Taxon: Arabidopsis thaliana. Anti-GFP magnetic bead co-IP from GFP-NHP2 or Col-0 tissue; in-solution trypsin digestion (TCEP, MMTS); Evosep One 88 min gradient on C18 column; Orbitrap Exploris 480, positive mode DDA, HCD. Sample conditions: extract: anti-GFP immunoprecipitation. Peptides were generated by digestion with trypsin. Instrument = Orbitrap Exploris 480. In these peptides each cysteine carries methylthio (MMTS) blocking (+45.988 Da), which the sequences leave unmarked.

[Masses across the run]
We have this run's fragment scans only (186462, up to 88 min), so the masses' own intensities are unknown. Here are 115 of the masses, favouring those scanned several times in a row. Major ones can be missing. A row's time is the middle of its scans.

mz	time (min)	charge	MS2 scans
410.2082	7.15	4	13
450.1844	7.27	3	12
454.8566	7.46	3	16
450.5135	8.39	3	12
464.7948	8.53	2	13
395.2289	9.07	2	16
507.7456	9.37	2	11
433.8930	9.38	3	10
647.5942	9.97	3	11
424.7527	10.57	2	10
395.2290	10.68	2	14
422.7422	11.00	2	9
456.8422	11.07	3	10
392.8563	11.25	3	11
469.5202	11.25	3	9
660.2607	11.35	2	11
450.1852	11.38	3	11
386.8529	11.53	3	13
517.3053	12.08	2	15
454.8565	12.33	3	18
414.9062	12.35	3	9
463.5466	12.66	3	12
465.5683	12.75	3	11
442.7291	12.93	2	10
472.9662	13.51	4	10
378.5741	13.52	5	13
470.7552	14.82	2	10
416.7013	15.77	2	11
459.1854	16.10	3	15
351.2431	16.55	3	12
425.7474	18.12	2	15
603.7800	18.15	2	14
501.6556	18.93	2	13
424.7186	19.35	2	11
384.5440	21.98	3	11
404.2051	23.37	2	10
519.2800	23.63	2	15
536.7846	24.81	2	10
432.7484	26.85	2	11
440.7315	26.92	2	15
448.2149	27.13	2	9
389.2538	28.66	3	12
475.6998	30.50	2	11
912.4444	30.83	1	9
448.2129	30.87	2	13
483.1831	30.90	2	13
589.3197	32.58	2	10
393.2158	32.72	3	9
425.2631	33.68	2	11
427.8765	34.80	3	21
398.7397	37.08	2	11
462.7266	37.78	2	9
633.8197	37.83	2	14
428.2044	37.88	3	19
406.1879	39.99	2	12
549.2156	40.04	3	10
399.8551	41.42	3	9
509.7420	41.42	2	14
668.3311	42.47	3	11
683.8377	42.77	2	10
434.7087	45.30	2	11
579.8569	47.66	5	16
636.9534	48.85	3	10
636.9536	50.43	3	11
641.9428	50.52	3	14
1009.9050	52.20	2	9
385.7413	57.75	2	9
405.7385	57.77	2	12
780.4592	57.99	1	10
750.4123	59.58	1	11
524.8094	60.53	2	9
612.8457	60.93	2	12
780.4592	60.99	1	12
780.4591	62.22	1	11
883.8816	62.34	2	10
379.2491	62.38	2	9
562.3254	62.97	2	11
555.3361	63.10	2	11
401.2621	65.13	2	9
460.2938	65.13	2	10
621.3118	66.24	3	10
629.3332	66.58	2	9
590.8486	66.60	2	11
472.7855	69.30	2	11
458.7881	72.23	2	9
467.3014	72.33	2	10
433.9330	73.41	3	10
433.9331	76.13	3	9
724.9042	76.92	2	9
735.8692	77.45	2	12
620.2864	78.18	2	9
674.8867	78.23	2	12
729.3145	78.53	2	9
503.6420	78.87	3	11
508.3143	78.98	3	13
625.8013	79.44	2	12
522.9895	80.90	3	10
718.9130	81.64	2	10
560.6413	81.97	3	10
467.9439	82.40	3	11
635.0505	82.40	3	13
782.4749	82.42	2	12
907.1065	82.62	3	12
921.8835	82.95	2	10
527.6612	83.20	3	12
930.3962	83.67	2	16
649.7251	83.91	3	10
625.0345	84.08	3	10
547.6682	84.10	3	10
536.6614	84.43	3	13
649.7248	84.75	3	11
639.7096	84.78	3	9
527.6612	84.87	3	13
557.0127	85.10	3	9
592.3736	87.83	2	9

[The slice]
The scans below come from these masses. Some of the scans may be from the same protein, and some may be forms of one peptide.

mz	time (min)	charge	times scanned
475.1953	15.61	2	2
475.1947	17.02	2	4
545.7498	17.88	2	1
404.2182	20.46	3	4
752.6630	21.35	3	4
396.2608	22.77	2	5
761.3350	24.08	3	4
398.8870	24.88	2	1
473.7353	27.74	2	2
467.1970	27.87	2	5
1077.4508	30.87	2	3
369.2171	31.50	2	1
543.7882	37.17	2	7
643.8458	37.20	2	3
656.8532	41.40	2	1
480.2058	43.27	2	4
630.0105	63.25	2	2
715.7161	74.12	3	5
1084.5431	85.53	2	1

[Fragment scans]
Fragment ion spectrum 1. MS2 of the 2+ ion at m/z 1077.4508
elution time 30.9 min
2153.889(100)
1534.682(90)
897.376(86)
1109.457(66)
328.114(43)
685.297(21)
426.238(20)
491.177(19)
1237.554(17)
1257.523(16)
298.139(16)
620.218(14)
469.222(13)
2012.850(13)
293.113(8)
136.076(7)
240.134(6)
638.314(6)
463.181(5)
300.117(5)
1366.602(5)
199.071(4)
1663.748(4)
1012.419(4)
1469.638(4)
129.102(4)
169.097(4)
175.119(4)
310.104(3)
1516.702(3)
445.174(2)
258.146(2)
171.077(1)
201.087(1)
Fragment ions: y1 +R (175.119), y3 +YM (469.222), y5 +TD (685.297), y7 +PD (897.376), y9 +PD (1109.457), y10 +K (1237.554), y11 +E (1366.602), y13 +PA (1534.682), y17 (2012.850), b2 +[Delta:H(2)C(2)]-DG (199.071), b3 +E (328.114), b4 +Y (491.177), b5 +E (620.218), b11 (1257.523), b3-H2O (310.104), a2 (171.077), a3 (300.117), a4 (463.181), prec (2153.889), int PA (169.097), int AE (201.087), int EK-H2O (240.134), int EK (258.146), int EY (293.113), int EPA (298.139), int PAEKPD (638.314), Imm-Y (136.076)
Candidates:
- [Delta:H(2)C(2)]-DGEYEPAEKPDPDTDYMR [very likely, 85%]
- another sequence or form [long shot, 15%]

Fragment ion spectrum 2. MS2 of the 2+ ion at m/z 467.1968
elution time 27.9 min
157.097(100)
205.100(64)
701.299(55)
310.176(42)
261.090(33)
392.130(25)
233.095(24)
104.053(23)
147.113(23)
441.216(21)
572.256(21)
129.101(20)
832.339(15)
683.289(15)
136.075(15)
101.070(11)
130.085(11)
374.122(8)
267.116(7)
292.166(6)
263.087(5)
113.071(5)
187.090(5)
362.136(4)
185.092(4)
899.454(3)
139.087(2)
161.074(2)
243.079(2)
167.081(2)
Fragment ions: y1 +K (147.113), y2 +Y (310.176), y3 +M (441.216), y4 +M (572.256), y5 +E (701.299), y6 +M (832.339), b2 +TM (233.095), b3 +E (362.136), y1-H2O (129.101), y1-NH3 (130.085), y2-H2O (292.166), y5-H2O (683.289), a2 (205.100), int ME-H2O (243.079), int ME (261.090), int MM (263.087), int MEM-H2O (374.122), int MEM (392.130), Imm-M (104.053), Imm-Y (136.075)
Candidates:
- TMEMMYK [near certain, 99%]

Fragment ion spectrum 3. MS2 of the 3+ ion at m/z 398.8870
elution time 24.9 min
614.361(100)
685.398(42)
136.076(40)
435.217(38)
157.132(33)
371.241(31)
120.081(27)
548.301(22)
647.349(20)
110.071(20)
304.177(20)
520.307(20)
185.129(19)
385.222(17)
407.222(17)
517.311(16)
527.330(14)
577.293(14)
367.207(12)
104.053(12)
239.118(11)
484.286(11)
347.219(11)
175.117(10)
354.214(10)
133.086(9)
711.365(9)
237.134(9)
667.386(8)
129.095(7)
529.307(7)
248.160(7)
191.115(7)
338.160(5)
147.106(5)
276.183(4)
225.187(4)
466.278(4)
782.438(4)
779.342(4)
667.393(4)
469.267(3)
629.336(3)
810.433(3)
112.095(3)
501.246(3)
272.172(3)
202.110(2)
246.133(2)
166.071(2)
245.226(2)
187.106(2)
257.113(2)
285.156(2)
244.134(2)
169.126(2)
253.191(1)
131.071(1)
Fragment ions: y2 +TK (248.160), y3 +H (385.222), y4 +V (484.286), y5 +Y (647.349), b2 +RF (304.177), b3 +M (435.217), b4 +I (548.301), b5 +Y (711.365), b6 +V (810.433), y3-H2O (367.207), y4-H2O (466.278), y5-H2O (629.336), a2 (276.183), a3 (407.222), a4 (520.307), a6 (782.438), int YVHT (501.246), Imm-M (104.053), Imm-H (110.071), Imm-F (120.081), Imm-Y (136.076)
Candidates:
- RFMIYVHTK [near certain, 99%]

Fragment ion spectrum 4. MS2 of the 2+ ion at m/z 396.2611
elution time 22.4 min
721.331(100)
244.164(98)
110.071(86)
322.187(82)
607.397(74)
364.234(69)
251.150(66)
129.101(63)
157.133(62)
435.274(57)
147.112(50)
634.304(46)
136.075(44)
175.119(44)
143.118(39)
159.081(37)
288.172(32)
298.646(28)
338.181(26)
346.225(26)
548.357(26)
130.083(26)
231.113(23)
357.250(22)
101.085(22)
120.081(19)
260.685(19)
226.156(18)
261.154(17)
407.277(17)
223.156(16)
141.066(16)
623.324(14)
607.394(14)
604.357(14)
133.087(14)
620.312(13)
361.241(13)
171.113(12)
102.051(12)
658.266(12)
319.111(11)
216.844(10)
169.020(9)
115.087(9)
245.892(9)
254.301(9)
Fragment ions: y1 +K (147.112), y2 +P (244.164), y3 +I (357.250), y5 +HL (607.394), b3 +ALH (322.187), b4 +L (435.274), b5 +I (548.357), y1-H2O (129.101), y2-H2O (226.156), a2 (157.133), a4 (407.277), int LHL (364.234), Imm-H (110.071)
Candidates:
- ALHLIPK [near certain, 98%]

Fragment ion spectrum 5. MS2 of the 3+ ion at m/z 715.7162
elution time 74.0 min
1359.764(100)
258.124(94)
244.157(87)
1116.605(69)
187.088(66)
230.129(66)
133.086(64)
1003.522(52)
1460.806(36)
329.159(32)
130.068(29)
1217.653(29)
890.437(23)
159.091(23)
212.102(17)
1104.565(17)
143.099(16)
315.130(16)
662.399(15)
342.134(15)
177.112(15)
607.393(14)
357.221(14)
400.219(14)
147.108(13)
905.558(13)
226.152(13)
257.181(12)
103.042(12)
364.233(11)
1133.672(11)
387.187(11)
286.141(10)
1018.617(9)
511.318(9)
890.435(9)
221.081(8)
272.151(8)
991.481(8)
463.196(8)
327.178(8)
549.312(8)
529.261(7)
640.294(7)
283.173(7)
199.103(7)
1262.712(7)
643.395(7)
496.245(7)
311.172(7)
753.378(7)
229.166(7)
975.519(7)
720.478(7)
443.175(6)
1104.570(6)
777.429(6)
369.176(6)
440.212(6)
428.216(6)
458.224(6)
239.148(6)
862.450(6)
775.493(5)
Fragment ions: y5 (607.393), y6 +L (720.478), y8 +NA (905.558), y10 +DI (1133.672), y11 +E (1262.712), y12 +P (1359.764), y13 +T (1460.806), b2 +AW (258.124), b3 +A (329.159), a2 (230.129), int DGI (286.141), int AADG (315.130), int LHL (364.233), int DGIT (387.187), int TPED (443.175), int PEDINA (640.294), Imm-W (159.091)
Candidates:
- AWAADGITPEDINALHLIPK [very likely, 90%]

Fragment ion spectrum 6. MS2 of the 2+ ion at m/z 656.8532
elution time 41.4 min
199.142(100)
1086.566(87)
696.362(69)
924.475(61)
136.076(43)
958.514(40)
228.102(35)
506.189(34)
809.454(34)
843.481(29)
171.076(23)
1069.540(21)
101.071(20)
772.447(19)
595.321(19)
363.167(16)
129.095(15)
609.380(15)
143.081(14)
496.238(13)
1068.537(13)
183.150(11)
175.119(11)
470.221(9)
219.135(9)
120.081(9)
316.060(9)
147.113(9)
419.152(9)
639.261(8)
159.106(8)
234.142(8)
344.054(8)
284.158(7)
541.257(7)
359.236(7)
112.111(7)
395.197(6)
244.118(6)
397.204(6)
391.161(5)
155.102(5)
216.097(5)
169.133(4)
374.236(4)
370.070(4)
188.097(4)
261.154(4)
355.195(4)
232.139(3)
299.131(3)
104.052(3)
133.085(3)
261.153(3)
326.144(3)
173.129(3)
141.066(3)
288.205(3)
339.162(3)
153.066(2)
Fragment ions: y1 +R (175.119), y2 +I (288.205), y3 +A (359.236), y5 +IH (609.380), y6 +Y (772.447), y7 +A (843.481), y8 +D (958.514), y9 +Q (1086.566), b3 +[Delta:H(2)C(2)]-SIQ (355.195), b4 +D (470.221), b5 +A (541.257), y9-H2O (1068.537), y9-NH3 (1069.540), a2 (199.142), Imm-Q (101.071), Imm-Y (136.076)
Candidates:
- [Delta:H(2)C(2)]-SIQDAYIHAIR [likely, 65%]
- another sequence or form [long shot, 35%]

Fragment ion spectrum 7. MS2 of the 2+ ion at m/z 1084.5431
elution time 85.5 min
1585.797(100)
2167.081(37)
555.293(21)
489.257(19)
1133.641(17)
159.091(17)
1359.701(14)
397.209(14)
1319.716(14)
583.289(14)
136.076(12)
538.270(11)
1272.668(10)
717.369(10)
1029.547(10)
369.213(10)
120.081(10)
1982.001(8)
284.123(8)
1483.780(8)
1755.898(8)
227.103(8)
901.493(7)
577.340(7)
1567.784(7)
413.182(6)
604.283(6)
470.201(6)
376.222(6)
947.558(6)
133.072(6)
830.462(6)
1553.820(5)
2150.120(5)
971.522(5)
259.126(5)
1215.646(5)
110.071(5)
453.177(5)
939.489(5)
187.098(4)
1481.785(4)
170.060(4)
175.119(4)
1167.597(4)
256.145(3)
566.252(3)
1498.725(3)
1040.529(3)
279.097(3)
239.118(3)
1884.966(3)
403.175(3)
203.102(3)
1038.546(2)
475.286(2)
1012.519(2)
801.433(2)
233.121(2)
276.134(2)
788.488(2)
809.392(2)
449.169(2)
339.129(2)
Fragment ions: y1 +R (175.119), y3 +WQ (489.257), y4 +D (604.283), y5 +L (717.369), y7 +AI (901.493), y8 +Q (1029.547), y10 +SV (1215.646), y11 +G (1272.668), y12 +S (1359.701), y14 +PE (1585.797), y16 +GL (1755.898), y18 +PE (1982.001), b3 +WPE (413.182), b4 +G (470.201), b5 +L (583.289), b7 +PE (809.392), y8-NH3 (1012.519), y14-H2O (1567.784), a2 (256.145), a5 (555.293), int PE (227.103), int PEG (284.123), int PEGL (397.209), Imm-W (159.091)
Candidates:
- WPEGLPESGSVQAILDWQR [near certain, 99%]

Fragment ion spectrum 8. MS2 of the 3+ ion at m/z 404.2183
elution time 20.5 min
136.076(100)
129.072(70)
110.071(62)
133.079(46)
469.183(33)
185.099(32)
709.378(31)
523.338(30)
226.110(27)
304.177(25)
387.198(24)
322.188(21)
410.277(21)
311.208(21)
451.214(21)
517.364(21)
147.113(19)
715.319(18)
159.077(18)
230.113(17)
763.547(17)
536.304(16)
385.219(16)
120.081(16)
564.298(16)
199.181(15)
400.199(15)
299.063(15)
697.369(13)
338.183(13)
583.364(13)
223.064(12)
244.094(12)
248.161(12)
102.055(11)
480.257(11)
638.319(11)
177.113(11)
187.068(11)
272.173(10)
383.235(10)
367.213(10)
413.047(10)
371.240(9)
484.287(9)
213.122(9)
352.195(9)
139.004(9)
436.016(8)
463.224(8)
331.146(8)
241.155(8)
Compared with scan 3, the neutral mass is about 15.99 Da heavier. Recurring here: that scan's b2, y2, y3 and y4. Shifted by that mass: scan 3's b3 to 451.214, b4 to 564.298.
Fragment ions: y1 +K (147.113), y2 +T (248.161), y3 +H (385.219), y4 +V (484.287), b2 +RF (304.177), b3 +M[Oxidation] (451.214), b3²⁺ (226.110), b4 +I (564.298), y3-H2O (367.213), a4 (536.304), int VHT (338.183), int YVH (400.199), Imm-H (110.071), Imm-F (120.081), Imm-Y (136.076)
Candidates:
- RFM[Oxidation]IYVHTK [near certain, 99%]

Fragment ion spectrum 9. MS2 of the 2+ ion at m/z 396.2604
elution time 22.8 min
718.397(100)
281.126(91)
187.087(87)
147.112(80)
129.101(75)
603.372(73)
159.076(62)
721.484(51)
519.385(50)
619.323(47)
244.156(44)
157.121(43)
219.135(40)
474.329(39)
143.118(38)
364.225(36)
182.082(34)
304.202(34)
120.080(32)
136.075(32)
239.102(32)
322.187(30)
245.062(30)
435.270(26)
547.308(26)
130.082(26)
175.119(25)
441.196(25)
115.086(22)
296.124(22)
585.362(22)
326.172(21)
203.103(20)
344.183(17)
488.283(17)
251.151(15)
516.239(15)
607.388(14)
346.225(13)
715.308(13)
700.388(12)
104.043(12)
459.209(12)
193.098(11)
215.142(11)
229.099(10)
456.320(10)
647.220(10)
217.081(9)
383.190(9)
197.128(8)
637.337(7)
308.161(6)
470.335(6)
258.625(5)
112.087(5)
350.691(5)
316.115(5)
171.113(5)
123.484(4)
Fragment ions: none
Candidates: unassigned

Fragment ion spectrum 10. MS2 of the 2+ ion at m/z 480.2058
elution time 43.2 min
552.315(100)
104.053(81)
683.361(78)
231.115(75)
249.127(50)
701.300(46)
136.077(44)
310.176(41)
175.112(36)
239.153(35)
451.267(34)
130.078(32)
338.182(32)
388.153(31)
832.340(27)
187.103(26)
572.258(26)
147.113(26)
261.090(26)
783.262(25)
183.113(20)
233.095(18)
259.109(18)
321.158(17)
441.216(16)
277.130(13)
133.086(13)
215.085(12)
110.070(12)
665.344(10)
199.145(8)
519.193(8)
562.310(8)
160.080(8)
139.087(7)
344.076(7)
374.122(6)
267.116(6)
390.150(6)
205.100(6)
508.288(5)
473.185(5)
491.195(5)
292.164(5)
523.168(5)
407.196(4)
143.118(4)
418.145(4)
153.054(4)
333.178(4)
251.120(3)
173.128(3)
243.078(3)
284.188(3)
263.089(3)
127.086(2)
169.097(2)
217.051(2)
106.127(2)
Against scan 2, the neutral mass is about 26.02 Da heavier. Recurring here: that scan's y1, y2, y3, y4, y5 and y6. Moved by the same mass: scan 2's b2 to 259.109, b3 to 388.153.
Fragment ions: y1 +K (147.113), y2 +Y (310.176), y3 +M (441.216), y4 +M (572.258), y5 +E (701.300), y6 +M (832.340), b2 +[Delta:H(2)C(2)]-TM (259.109), b3 +E (388.153), b4 +M (519.193), y2-H2O (292.164), a2 (231.115), int MEMM (523.168), Imm-M (104.053), Imm-Y (136.077)
Candidates:
- [Delta:H(2)C(2)]-TMEMMYK [very likely, 90%]

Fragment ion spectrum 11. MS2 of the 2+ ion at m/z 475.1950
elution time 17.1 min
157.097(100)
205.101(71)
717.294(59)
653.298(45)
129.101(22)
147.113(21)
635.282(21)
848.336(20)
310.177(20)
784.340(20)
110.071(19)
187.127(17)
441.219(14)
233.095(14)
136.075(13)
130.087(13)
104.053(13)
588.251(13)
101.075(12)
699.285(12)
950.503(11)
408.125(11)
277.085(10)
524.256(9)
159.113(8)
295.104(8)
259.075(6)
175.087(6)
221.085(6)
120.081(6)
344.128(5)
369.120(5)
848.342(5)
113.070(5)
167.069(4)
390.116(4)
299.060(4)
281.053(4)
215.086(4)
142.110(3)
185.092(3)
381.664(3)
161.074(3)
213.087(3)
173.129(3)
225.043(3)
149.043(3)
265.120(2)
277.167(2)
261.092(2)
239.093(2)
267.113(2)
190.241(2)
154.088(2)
Relative to scan 2, this peptide measures about 16.00 Da heavier. Shared peaks include that scan's b2, y1, y2 and y3. Moved by the same mass: scan 2's y4 to 588.251, y5 to 717.294, y6 to 848.336.
Fragment ions: y1 +K (147.113), y2 +Y (310.177), y3 +M (441.219), y4 +M[Oxidation] (588.251), y5 +E (717.294), y6 +M (848.336), b2 +TM (233.095), y1-H2O (129.101), y1-NH3 (130.087), y4-CH4SO (524.256), y5-CH4SO (653.298), y5-H2O (699.285), y6-CH4SO (784.340), b2-H2O (215.086), b3-H2O (344.128), a2 (205.101), int EM[Oxidation]-H2O (259.075), int ME (261.092), int EM[Oxidation] (277.085), int MEM[Oxidation]-H2O (390.116), int MEM[Oxidation] (408.125), Imm-M (104.053), Imm-Y (136.075)
Candidates:
- TMEM[Oxidation]MYK [very likely, 95%]

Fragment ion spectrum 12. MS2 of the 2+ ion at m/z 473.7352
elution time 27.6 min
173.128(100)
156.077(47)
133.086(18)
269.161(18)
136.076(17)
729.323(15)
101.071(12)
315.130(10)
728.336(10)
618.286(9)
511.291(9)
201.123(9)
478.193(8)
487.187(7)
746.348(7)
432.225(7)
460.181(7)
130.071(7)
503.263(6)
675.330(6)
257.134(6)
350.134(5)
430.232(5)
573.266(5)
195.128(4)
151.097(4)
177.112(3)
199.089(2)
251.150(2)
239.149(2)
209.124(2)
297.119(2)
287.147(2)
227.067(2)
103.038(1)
Fragment ions: y1 +H (156.077), y2 +I (269.161), y3 +Y (432.225), y4 +A (503.263), y5 +D (618.286), y6 +Q (746.348), b2 +SI (201.123), y2-H2O (251.150), y6-H2O (728.336), y6-NH3 (729.323), a2 (173.128), int QDA (315.130), int DAY (350.134), int QDAY (478.193), Imm-Q (101.071), Imm-Y (136.076)
Candidates:
- SIQDAYIH [near certain, 99%]

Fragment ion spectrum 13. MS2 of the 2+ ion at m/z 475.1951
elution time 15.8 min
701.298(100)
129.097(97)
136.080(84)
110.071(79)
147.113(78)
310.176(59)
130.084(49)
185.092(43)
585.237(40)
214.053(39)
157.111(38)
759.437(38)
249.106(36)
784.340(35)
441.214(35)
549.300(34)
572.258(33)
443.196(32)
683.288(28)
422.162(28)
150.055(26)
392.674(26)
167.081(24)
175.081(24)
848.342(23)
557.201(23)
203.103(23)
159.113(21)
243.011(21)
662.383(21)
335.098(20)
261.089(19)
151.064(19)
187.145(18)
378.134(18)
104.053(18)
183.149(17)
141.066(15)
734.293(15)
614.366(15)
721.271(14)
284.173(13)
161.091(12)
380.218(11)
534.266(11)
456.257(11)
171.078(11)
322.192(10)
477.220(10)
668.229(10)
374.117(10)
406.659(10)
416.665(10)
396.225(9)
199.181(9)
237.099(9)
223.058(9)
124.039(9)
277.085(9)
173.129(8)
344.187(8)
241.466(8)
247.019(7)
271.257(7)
The same precursor as scan 11. A modification may sit on another residue here, which would move the fragments between the two sites. The peaks in common include that scan's y1, y2, y3 and y6.
Fragment ions: y1 +K (147.113), y2 +Y (310.176), y3 +M (441.214), y4 +M (572.258), y5 +E (701.298), y6 +M[Oxidation] (848.342), b3 +TM[Oxidation]E (378.134), y1-NH3 (130.084), y5-H2O (683.288), y6-CH4SO (784.340), b2-CH4SO (185.092), prec-CH4SO²⁺ (443.196), Imm-M (104.053)
Candidates:
- TM[Oxidation]EMMYK [near certain, 99%]

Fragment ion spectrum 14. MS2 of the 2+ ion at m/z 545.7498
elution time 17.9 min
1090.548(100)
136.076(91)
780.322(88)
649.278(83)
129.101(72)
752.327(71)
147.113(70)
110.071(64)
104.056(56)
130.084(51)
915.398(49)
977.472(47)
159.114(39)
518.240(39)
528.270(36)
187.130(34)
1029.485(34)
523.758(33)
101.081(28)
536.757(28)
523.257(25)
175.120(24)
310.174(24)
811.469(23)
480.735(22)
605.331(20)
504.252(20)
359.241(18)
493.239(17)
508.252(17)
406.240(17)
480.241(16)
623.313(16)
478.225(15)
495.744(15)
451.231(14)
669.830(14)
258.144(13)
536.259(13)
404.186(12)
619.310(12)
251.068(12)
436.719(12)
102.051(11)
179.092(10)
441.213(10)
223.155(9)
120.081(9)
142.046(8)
Fragment ions: y1 +K (147.113), y2 +Y (310.174), y3 +M (441.213), b4 (518.240), b5 +M (649.278), b6 +M (780.322), y1-H2O (129.101), y1-NH3 (130.084), a6 (752.327), Imm-M (104.056), Imm-Y (136.076)
Candidates:
- RTMEMMYK with an M+1 precursor [very likely, 95%]

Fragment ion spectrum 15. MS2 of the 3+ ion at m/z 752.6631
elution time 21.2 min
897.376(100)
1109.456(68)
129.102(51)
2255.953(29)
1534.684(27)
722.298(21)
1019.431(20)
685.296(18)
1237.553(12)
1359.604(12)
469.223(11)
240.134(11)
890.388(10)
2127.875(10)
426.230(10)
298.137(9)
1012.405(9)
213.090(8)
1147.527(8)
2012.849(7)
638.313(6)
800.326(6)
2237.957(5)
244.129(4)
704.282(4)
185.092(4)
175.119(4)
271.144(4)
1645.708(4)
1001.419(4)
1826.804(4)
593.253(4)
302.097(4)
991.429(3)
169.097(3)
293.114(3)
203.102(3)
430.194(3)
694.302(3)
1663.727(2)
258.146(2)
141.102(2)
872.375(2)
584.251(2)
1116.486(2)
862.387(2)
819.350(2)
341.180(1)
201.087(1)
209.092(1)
Against scan 1, this peptide measures about 102.08 Da heavier. Recurring here: that scan's y1, y3, y5, y7, y9, y10, y13 and y17. Moved by the same mass: scan 1's b3 to 430.194 (b4 here), b4 to 593.253 (b5 here), b5 to 722.298 (b6 here), b11 to 1359.604 (b12 here).
Fragment ions: y1 +R (175.119), y3 +YM (469.223), y4 +D (584.251), y5 +T (685.296), y6 +D (800.326), y7 +P (897.376), y8 +D (1012.405), y9 +P (1109.456), y10 +K (1237.553), y13 +PAE (1534.684), y14 +E (1663.727), y15 +Y (1826.804), y17 +GE (2012.849), y18 +D (2127.875), b2 +KD (244.129), b4 +GE (430.194), b5 +Y (593.253), b6 +E (722.298), b7 +P (819.350), b8 +A (890.388), b9 +E (1019.431), b10 +K (1147.527), b12 +PD (1359.604), y14-H2O (1645.708), b6-H2O (704.282), b8-H2O (872.375), b9-H2O (1001.419), a6 (694.302), a9 (991.429), int PA-CO (141.102), int PA (169.097), int AE (201.087), int EK-H2O (240.134), int EK (258.146), int EY (293.114), int EPA (298.137), int DGE (302.097), int KPD (341.180), int PAEKPD (638.313)
Candidates:
- KDGEYEPAEKPDPDTDYMR [near certain, 99%]

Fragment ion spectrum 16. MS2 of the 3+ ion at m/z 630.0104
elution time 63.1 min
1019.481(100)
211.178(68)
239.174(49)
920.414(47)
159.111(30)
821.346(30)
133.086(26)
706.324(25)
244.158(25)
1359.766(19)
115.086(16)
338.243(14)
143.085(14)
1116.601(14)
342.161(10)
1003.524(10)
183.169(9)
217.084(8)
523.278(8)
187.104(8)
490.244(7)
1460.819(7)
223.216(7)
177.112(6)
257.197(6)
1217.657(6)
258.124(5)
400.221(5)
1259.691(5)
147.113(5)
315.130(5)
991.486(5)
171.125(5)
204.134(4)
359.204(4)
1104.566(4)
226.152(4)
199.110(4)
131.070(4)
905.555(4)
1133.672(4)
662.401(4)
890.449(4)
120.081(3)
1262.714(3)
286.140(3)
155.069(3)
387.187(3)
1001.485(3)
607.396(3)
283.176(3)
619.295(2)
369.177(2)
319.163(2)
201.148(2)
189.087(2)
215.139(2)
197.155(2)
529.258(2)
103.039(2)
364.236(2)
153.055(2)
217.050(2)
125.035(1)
Against scan 5, the neutral mass is about 257.12 Da lighter. The peaks in common include scan 5's y5, y8, y10, y11, y12 and y13.
Fragment ions: y1 +K (147.113), y5 (607.396), y8 +NAL (905.555), y10 +DI (1133.672), y11 +E (1262.714), y12 +P (1359.766), y13 +T (1460.819), b4 (315.130), b6 +IT (529.258), a2 (115.086)
Candidates:
- AADGITPEDINALHLIPK [very likely, 90%]

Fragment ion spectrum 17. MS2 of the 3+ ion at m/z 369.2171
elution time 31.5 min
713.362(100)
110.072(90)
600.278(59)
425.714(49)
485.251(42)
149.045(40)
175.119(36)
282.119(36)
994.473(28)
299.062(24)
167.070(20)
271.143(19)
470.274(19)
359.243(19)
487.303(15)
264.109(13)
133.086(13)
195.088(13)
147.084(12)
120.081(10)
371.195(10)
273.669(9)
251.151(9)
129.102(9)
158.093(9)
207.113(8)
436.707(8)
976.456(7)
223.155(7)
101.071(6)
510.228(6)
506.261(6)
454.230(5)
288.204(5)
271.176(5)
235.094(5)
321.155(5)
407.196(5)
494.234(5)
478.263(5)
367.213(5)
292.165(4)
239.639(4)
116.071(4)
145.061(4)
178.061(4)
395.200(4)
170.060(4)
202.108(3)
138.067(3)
Fragment ions: y1 +R (175.119), y2 +L (288.204), y3 +A (359.243), y4 +Q (487.303), b2 +YK (292.165), b3 +D (407.196), b4 +V (506.261), y1-NH3 (158.093), y2-NH3 (271.176), y4-NH3 (470.274), Imm-Q (101.071)
Candidates:
- YKDVIQALR [very likely, 90%]

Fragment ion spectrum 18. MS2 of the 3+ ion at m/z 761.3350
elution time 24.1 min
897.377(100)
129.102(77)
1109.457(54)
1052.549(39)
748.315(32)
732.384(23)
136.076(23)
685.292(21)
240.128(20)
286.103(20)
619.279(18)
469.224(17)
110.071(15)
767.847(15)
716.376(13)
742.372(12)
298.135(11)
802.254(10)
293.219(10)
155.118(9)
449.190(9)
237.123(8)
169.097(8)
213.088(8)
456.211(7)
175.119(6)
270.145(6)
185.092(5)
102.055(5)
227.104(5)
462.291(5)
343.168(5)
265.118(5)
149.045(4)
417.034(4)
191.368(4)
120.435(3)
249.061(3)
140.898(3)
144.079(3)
Relative to scan 15, this peptide measures about 26.02 Da heavier. Recurring here: that scan's y1, y3, y5, y7 and y9. Shifted by that mass: scan 15's b2 to 270.145, b4 to 456.211, b5 to 619.279, b6 to 748.315.
Fragment ions: y1 +R (175.119), y3 +YM (469.224), y5 +TD (685.292), y7 +PD (897.377), y7²⁺ (449.190), y9 +PD (1109.457), y13²⁺ (767.847), b1 +[Delta:H(2)C(2)]-K (155.118), b2 +D (270.145), b4 +GE (456.211), b5 +Y (619.279), b6 +E (748.315), int PA (169.097), int PD-CO (185.092), int PD (213.088), int EP (227.104), Imm-E (102.055), Imm-Y (136.076)
Candidates:
- [Delta:H(2)C(2)]-KDGEYEPAEKPDPDTDYMR [likely, 65%]
- another sequence or form [long shot, 35%]

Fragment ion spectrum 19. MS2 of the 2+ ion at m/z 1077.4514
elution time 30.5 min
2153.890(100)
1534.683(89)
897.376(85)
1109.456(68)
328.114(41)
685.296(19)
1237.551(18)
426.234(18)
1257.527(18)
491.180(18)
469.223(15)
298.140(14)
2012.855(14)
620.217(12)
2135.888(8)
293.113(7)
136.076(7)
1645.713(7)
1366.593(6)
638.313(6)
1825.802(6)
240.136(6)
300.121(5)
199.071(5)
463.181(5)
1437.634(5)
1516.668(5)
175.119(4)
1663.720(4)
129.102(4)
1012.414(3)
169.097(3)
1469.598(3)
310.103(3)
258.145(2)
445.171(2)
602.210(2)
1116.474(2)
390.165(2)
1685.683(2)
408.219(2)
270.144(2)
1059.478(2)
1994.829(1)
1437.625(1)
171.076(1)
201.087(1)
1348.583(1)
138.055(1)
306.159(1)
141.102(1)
The same precursor as scan 1 and at about the same time. Recurring here: that scan's y3, y5, y7, y9, y10, y11, y13 and y17.
Fragment ions: y1 +R (175.119), y2 +M (306.159), y3 +Y (469.223), y5 +TD (685.296), y7 +PD (897.376), y9 +PD (1109.456), y10 +K (1237.551), y11 +E (1366.593), y12 +A (1437.634), y13 +P (1534.683), y14 +E (1663.720), y17 +GEY (2012.855), b2 +[Delta:H(2)C(2)]-DG (199.071), b3 +E (328.114), b4 +Y (491.180), b5 +E (620.217), b11 (1257.527), b13 +PD (1469.598), b15 +TD (1685.683), y11-H2O (1348.583), y13-H2O (1516.668), y14-H2O (1645.713), y17-H2O (1994.829), b3-H2O (310.103), b5-H2O (602.210), a2 (171.076), a3 (300.121), a4 (463.181), prec (2153.890), int PA-CO (141.102), int PA (169.097), int AE (201.087), int EK-H2O (240.136), int EK (258.145), int EY (293.113), int EPA (298.140), int YEP (390.165), int PAEK (426.234), int PAEKPD (638.313), Imm-Y (136.076)
Candidates:
- [Delta:H(2)C(2)]-DGEYEPAEKPDPDTDYMR [very likely, 90%]

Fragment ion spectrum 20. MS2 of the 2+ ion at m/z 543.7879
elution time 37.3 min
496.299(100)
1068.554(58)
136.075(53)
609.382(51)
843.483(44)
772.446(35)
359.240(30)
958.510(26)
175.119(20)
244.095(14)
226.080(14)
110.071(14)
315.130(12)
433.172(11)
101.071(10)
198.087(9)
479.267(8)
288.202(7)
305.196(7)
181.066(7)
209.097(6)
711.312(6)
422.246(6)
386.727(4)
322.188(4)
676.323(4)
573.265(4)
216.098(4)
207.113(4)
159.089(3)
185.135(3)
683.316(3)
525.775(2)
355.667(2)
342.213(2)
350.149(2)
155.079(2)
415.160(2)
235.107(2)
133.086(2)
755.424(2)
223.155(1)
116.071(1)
Fragment ions: y1 +R (175.119), y2 +I (288.202), y3 +A (359.240), y4 +H (496.299), y5 +I (609.382), y5²⁺ (305.196), y6 +Y (772.446), y6²⁺ (386.727), y7 +A (843.483), y7²⁺ (422.246), y8 +D (958.510), b2 +QD (244.095), b3 +A (315.130), y3-NH3 (342.213), y4-NH3 (479.267), y6-NH3 (755.424), b2-H2O (226.080), b5-H2O (573.265), b6-NH3 (711.312), b6-H2O²⁺ (355.667), a1 (101.071), a2 (216.098), int AY-CO (207.113), int AY (235.107), int IHA (322.188), Imm-H (110.071), Imm-Y (136.075)
Candidates:
- QDAYIHAIR [near certain, 99%]

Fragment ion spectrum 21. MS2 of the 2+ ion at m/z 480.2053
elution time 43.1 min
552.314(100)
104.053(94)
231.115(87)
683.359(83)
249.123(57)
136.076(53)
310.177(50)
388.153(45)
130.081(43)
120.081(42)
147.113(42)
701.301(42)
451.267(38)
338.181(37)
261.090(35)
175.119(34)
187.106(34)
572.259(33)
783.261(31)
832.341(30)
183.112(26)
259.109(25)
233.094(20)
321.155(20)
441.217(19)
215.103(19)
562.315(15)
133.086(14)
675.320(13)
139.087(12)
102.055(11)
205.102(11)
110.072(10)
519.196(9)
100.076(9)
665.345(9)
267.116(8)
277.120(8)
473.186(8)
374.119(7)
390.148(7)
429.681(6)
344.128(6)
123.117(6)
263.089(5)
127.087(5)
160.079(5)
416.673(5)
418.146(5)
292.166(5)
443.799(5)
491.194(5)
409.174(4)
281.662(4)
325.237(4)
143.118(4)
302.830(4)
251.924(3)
Same precursor as scan 10 and at about the same time. Shared peaks include that scan's b3, b4, y1, y2, y3, y4, y5 and y6.
Fragment ions: y1 +K (147.113), y2 +Y (310.177), y3 +M (441.217), y4 +M (572.259), y5 +E (701.301), y6 +M (832.341), y6²⁺ (416.673), b2 +[Delta:H(2)C(2)]-TM (259.109), b3 +E (388.153), b4 +M (519.196), y2-H2O (292.166), a1 (100.076), a2 (231.115), Imm-E (102.055), Imm-M (104.053), Imm-Y (136.076)
Candidates:
- [Delta:H(2)C(2)]-TMEMMYK [very likely, 90%]

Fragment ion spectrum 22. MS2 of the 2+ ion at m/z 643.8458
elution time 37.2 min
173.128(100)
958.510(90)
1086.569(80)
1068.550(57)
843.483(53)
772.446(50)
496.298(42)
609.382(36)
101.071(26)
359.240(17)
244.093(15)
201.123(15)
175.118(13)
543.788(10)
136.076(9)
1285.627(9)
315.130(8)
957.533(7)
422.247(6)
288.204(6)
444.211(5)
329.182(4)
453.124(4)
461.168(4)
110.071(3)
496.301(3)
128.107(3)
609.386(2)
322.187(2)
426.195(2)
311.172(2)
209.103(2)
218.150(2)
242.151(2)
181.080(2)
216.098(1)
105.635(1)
Against scan 20, this peptide measures about 200.12 Da heavier. The peaks in common include that scan's y2, y3, y4, y5, y6, y7, y7²⁺ and y8. Shifted by that mass: scan 20's b2 to 444.211 (b4 here).
Fragment ions: y1 +R (175.118), y2 +I (288.204), y3 +A (359.240), y4 +H (496.298), y5 +I (609.382), y6 +Y (772.446), y7 +A (843.483), y7²⁺ (422.247), y8 +D (958.510), y9 +Q (1086.569), y9²⁺ (543.788), b2 +SI (201.123), b3 +Q (329.182), b4 +D (444.211), y9-H2O (1068.550), b3-H2O (311.172), b4-H2O (426.195), a2 (173.128), int HA (209.103), int QD-CO (216.098), int IQ (242.151), int QD (244.093), int QDA (315.130), int IHA (322.187), Imm-Q (101.071), Imm-H (110.071), Imm-Y (136.076)
Candidates:
- SIQDAYIHAIR [near certain, 99%]

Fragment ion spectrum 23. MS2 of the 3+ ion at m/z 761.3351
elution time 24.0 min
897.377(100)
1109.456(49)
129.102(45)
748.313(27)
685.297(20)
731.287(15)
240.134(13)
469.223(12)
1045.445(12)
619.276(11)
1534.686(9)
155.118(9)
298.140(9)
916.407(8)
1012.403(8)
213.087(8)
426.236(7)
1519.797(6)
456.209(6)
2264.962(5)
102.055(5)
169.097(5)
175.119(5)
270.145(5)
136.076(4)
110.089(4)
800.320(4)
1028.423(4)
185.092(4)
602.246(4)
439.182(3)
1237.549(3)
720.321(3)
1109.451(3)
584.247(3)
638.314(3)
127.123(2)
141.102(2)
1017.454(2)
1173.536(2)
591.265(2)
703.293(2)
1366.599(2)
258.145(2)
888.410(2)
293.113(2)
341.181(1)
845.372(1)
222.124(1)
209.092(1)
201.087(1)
Compared with scan 15, the neutral mass is about 26.02 Da heavier. Recurring here: that scan's y4, y5, y6, y7, y8, y9, y10 and y13. Shifted by that mass: scan 15's b2 to 270.145, b4 to 456.209, b5 to 619.276, b6 to 748.313, b7 to 845.372.
Fragment ions: y1 +R (175.119), y3 +YM (469.223), y4 +D (584.247), y5 +T (685.297), y6 +D (800.320), y7 +P (897.377), y8 +D (1012.403), y9 +P (1109.456), y10 +K (1237.549), y11 +E (1366.599), y13 +PA (1534.686), b1 +[Delta:H(2)C(2)]-K (155.118), b2 +D (270.145), b4 +GE (456.209), b5 +Y (619.276), b6 +E (748.313), b7 +P (845.372), b8 +A (916.407), b9 +E (1045.445), b10 +K (1173.536), b4-NH3 (439.182), b5-NH3 (602.246), b6-NH3 (731.287), b9-NH3 (1028.423), a1 (127.123), a6 (720.321), a8 (888.410), a9 (1017.454), int PA-CO (141.102), int PA (169.097), int PD-CO (185.092), int AE (201.087), int PD (213.087), int EK-H2O (240.134), int EK (258.145), int EY (293.113), int EPA (298.140), int KPD (341.181), int PAEK (426.236), int PAEKPD (638.314), Imm-E (102.055), Imm-Y (136.076)
Candidates:
- [Delta:H(2)C(2)]-KDGEYEPAEKPDPDTDYMR [very likely, 90%]

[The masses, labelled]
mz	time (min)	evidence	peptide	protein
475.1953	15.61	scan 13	TM[Oxidation]EMMYK	PLDALPHA1 (or a close relative)
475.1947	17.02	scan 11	TMEM[Oxidation]MYK	PLDALPHA1 (or a close relative)
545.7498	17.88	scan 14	RTMEMMYK with an M+1 precursor	PLDALPHA1 (or a close relative)
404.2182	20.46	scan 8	RFM[Oxidation]IYVHTK	PLDALPHA1 (or a close relative)
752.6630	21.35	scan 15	KDGEYEPAEKPDPDTDYMR	PLDALPHA1
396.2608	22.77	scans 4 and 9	ALHLIPK	PLDALPHA1 (or a close relative)
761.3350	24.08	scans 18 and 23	[Delta:H(2)C(2)]-KDGEYEPAEKPDPDTDYMR	PLDALPHA1
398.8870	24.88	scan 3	RFMIYVHTK	PLDALPHA1 (or a close relative)
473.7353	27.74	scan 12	SIQDAYIH	PLDALPHA1 (or a close relative)
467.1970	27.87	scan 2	TMEMMYK	PLDALPHA1 (or a close relative)
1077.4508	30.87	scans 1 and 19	[Delta:H(2)C(2)]-DGEYEPAEKPDPDTDYMR	PLDALPHA1
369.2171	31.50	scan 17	YKDVIQALR	PLDALPHA1
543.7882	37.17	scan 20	QDAYIHAIR	PLDALPHA1 (or a close relative)
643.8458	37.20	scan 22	SIQDAYIHAIR	PLDALPHA1 (or a close relative)
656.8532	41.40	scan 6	[Delta:H(2)C(2)]-SIQDAYIHAIR (uncertain)	PLDALPHA1 (or a close relative), if the peptide is right
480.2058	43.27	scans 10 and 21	[Delta:H(2)C(2)]-TMEMMYK	PLDALPHA1 (or a close relative)
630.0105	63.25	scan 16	AADGITPEDINALHLIPK	PLDALPHA1
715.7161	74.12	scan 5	AWAADGITPEDINALHLIPK	PLDALPHA1
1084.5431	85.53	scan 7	WPEGLPESGSVQAILDWQR	PLDALPHA1

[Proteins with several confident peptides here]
- Scans 1, 2, 3, 4, 5, 7, 8, 10, 11, 12, 13, 14, 15, 16, 17, 19, 20, 21, 22 and 23: 13 peptides of Phospholipase D alpha 1 (PLDALPHA1, Q38882). These scans cover residues 501-511, 530-549, 574-607, 631-649 and 655-663 of its 810 residues. 7 of the peptides could also come from a close relative. Scans 6 and 18 may belong here too.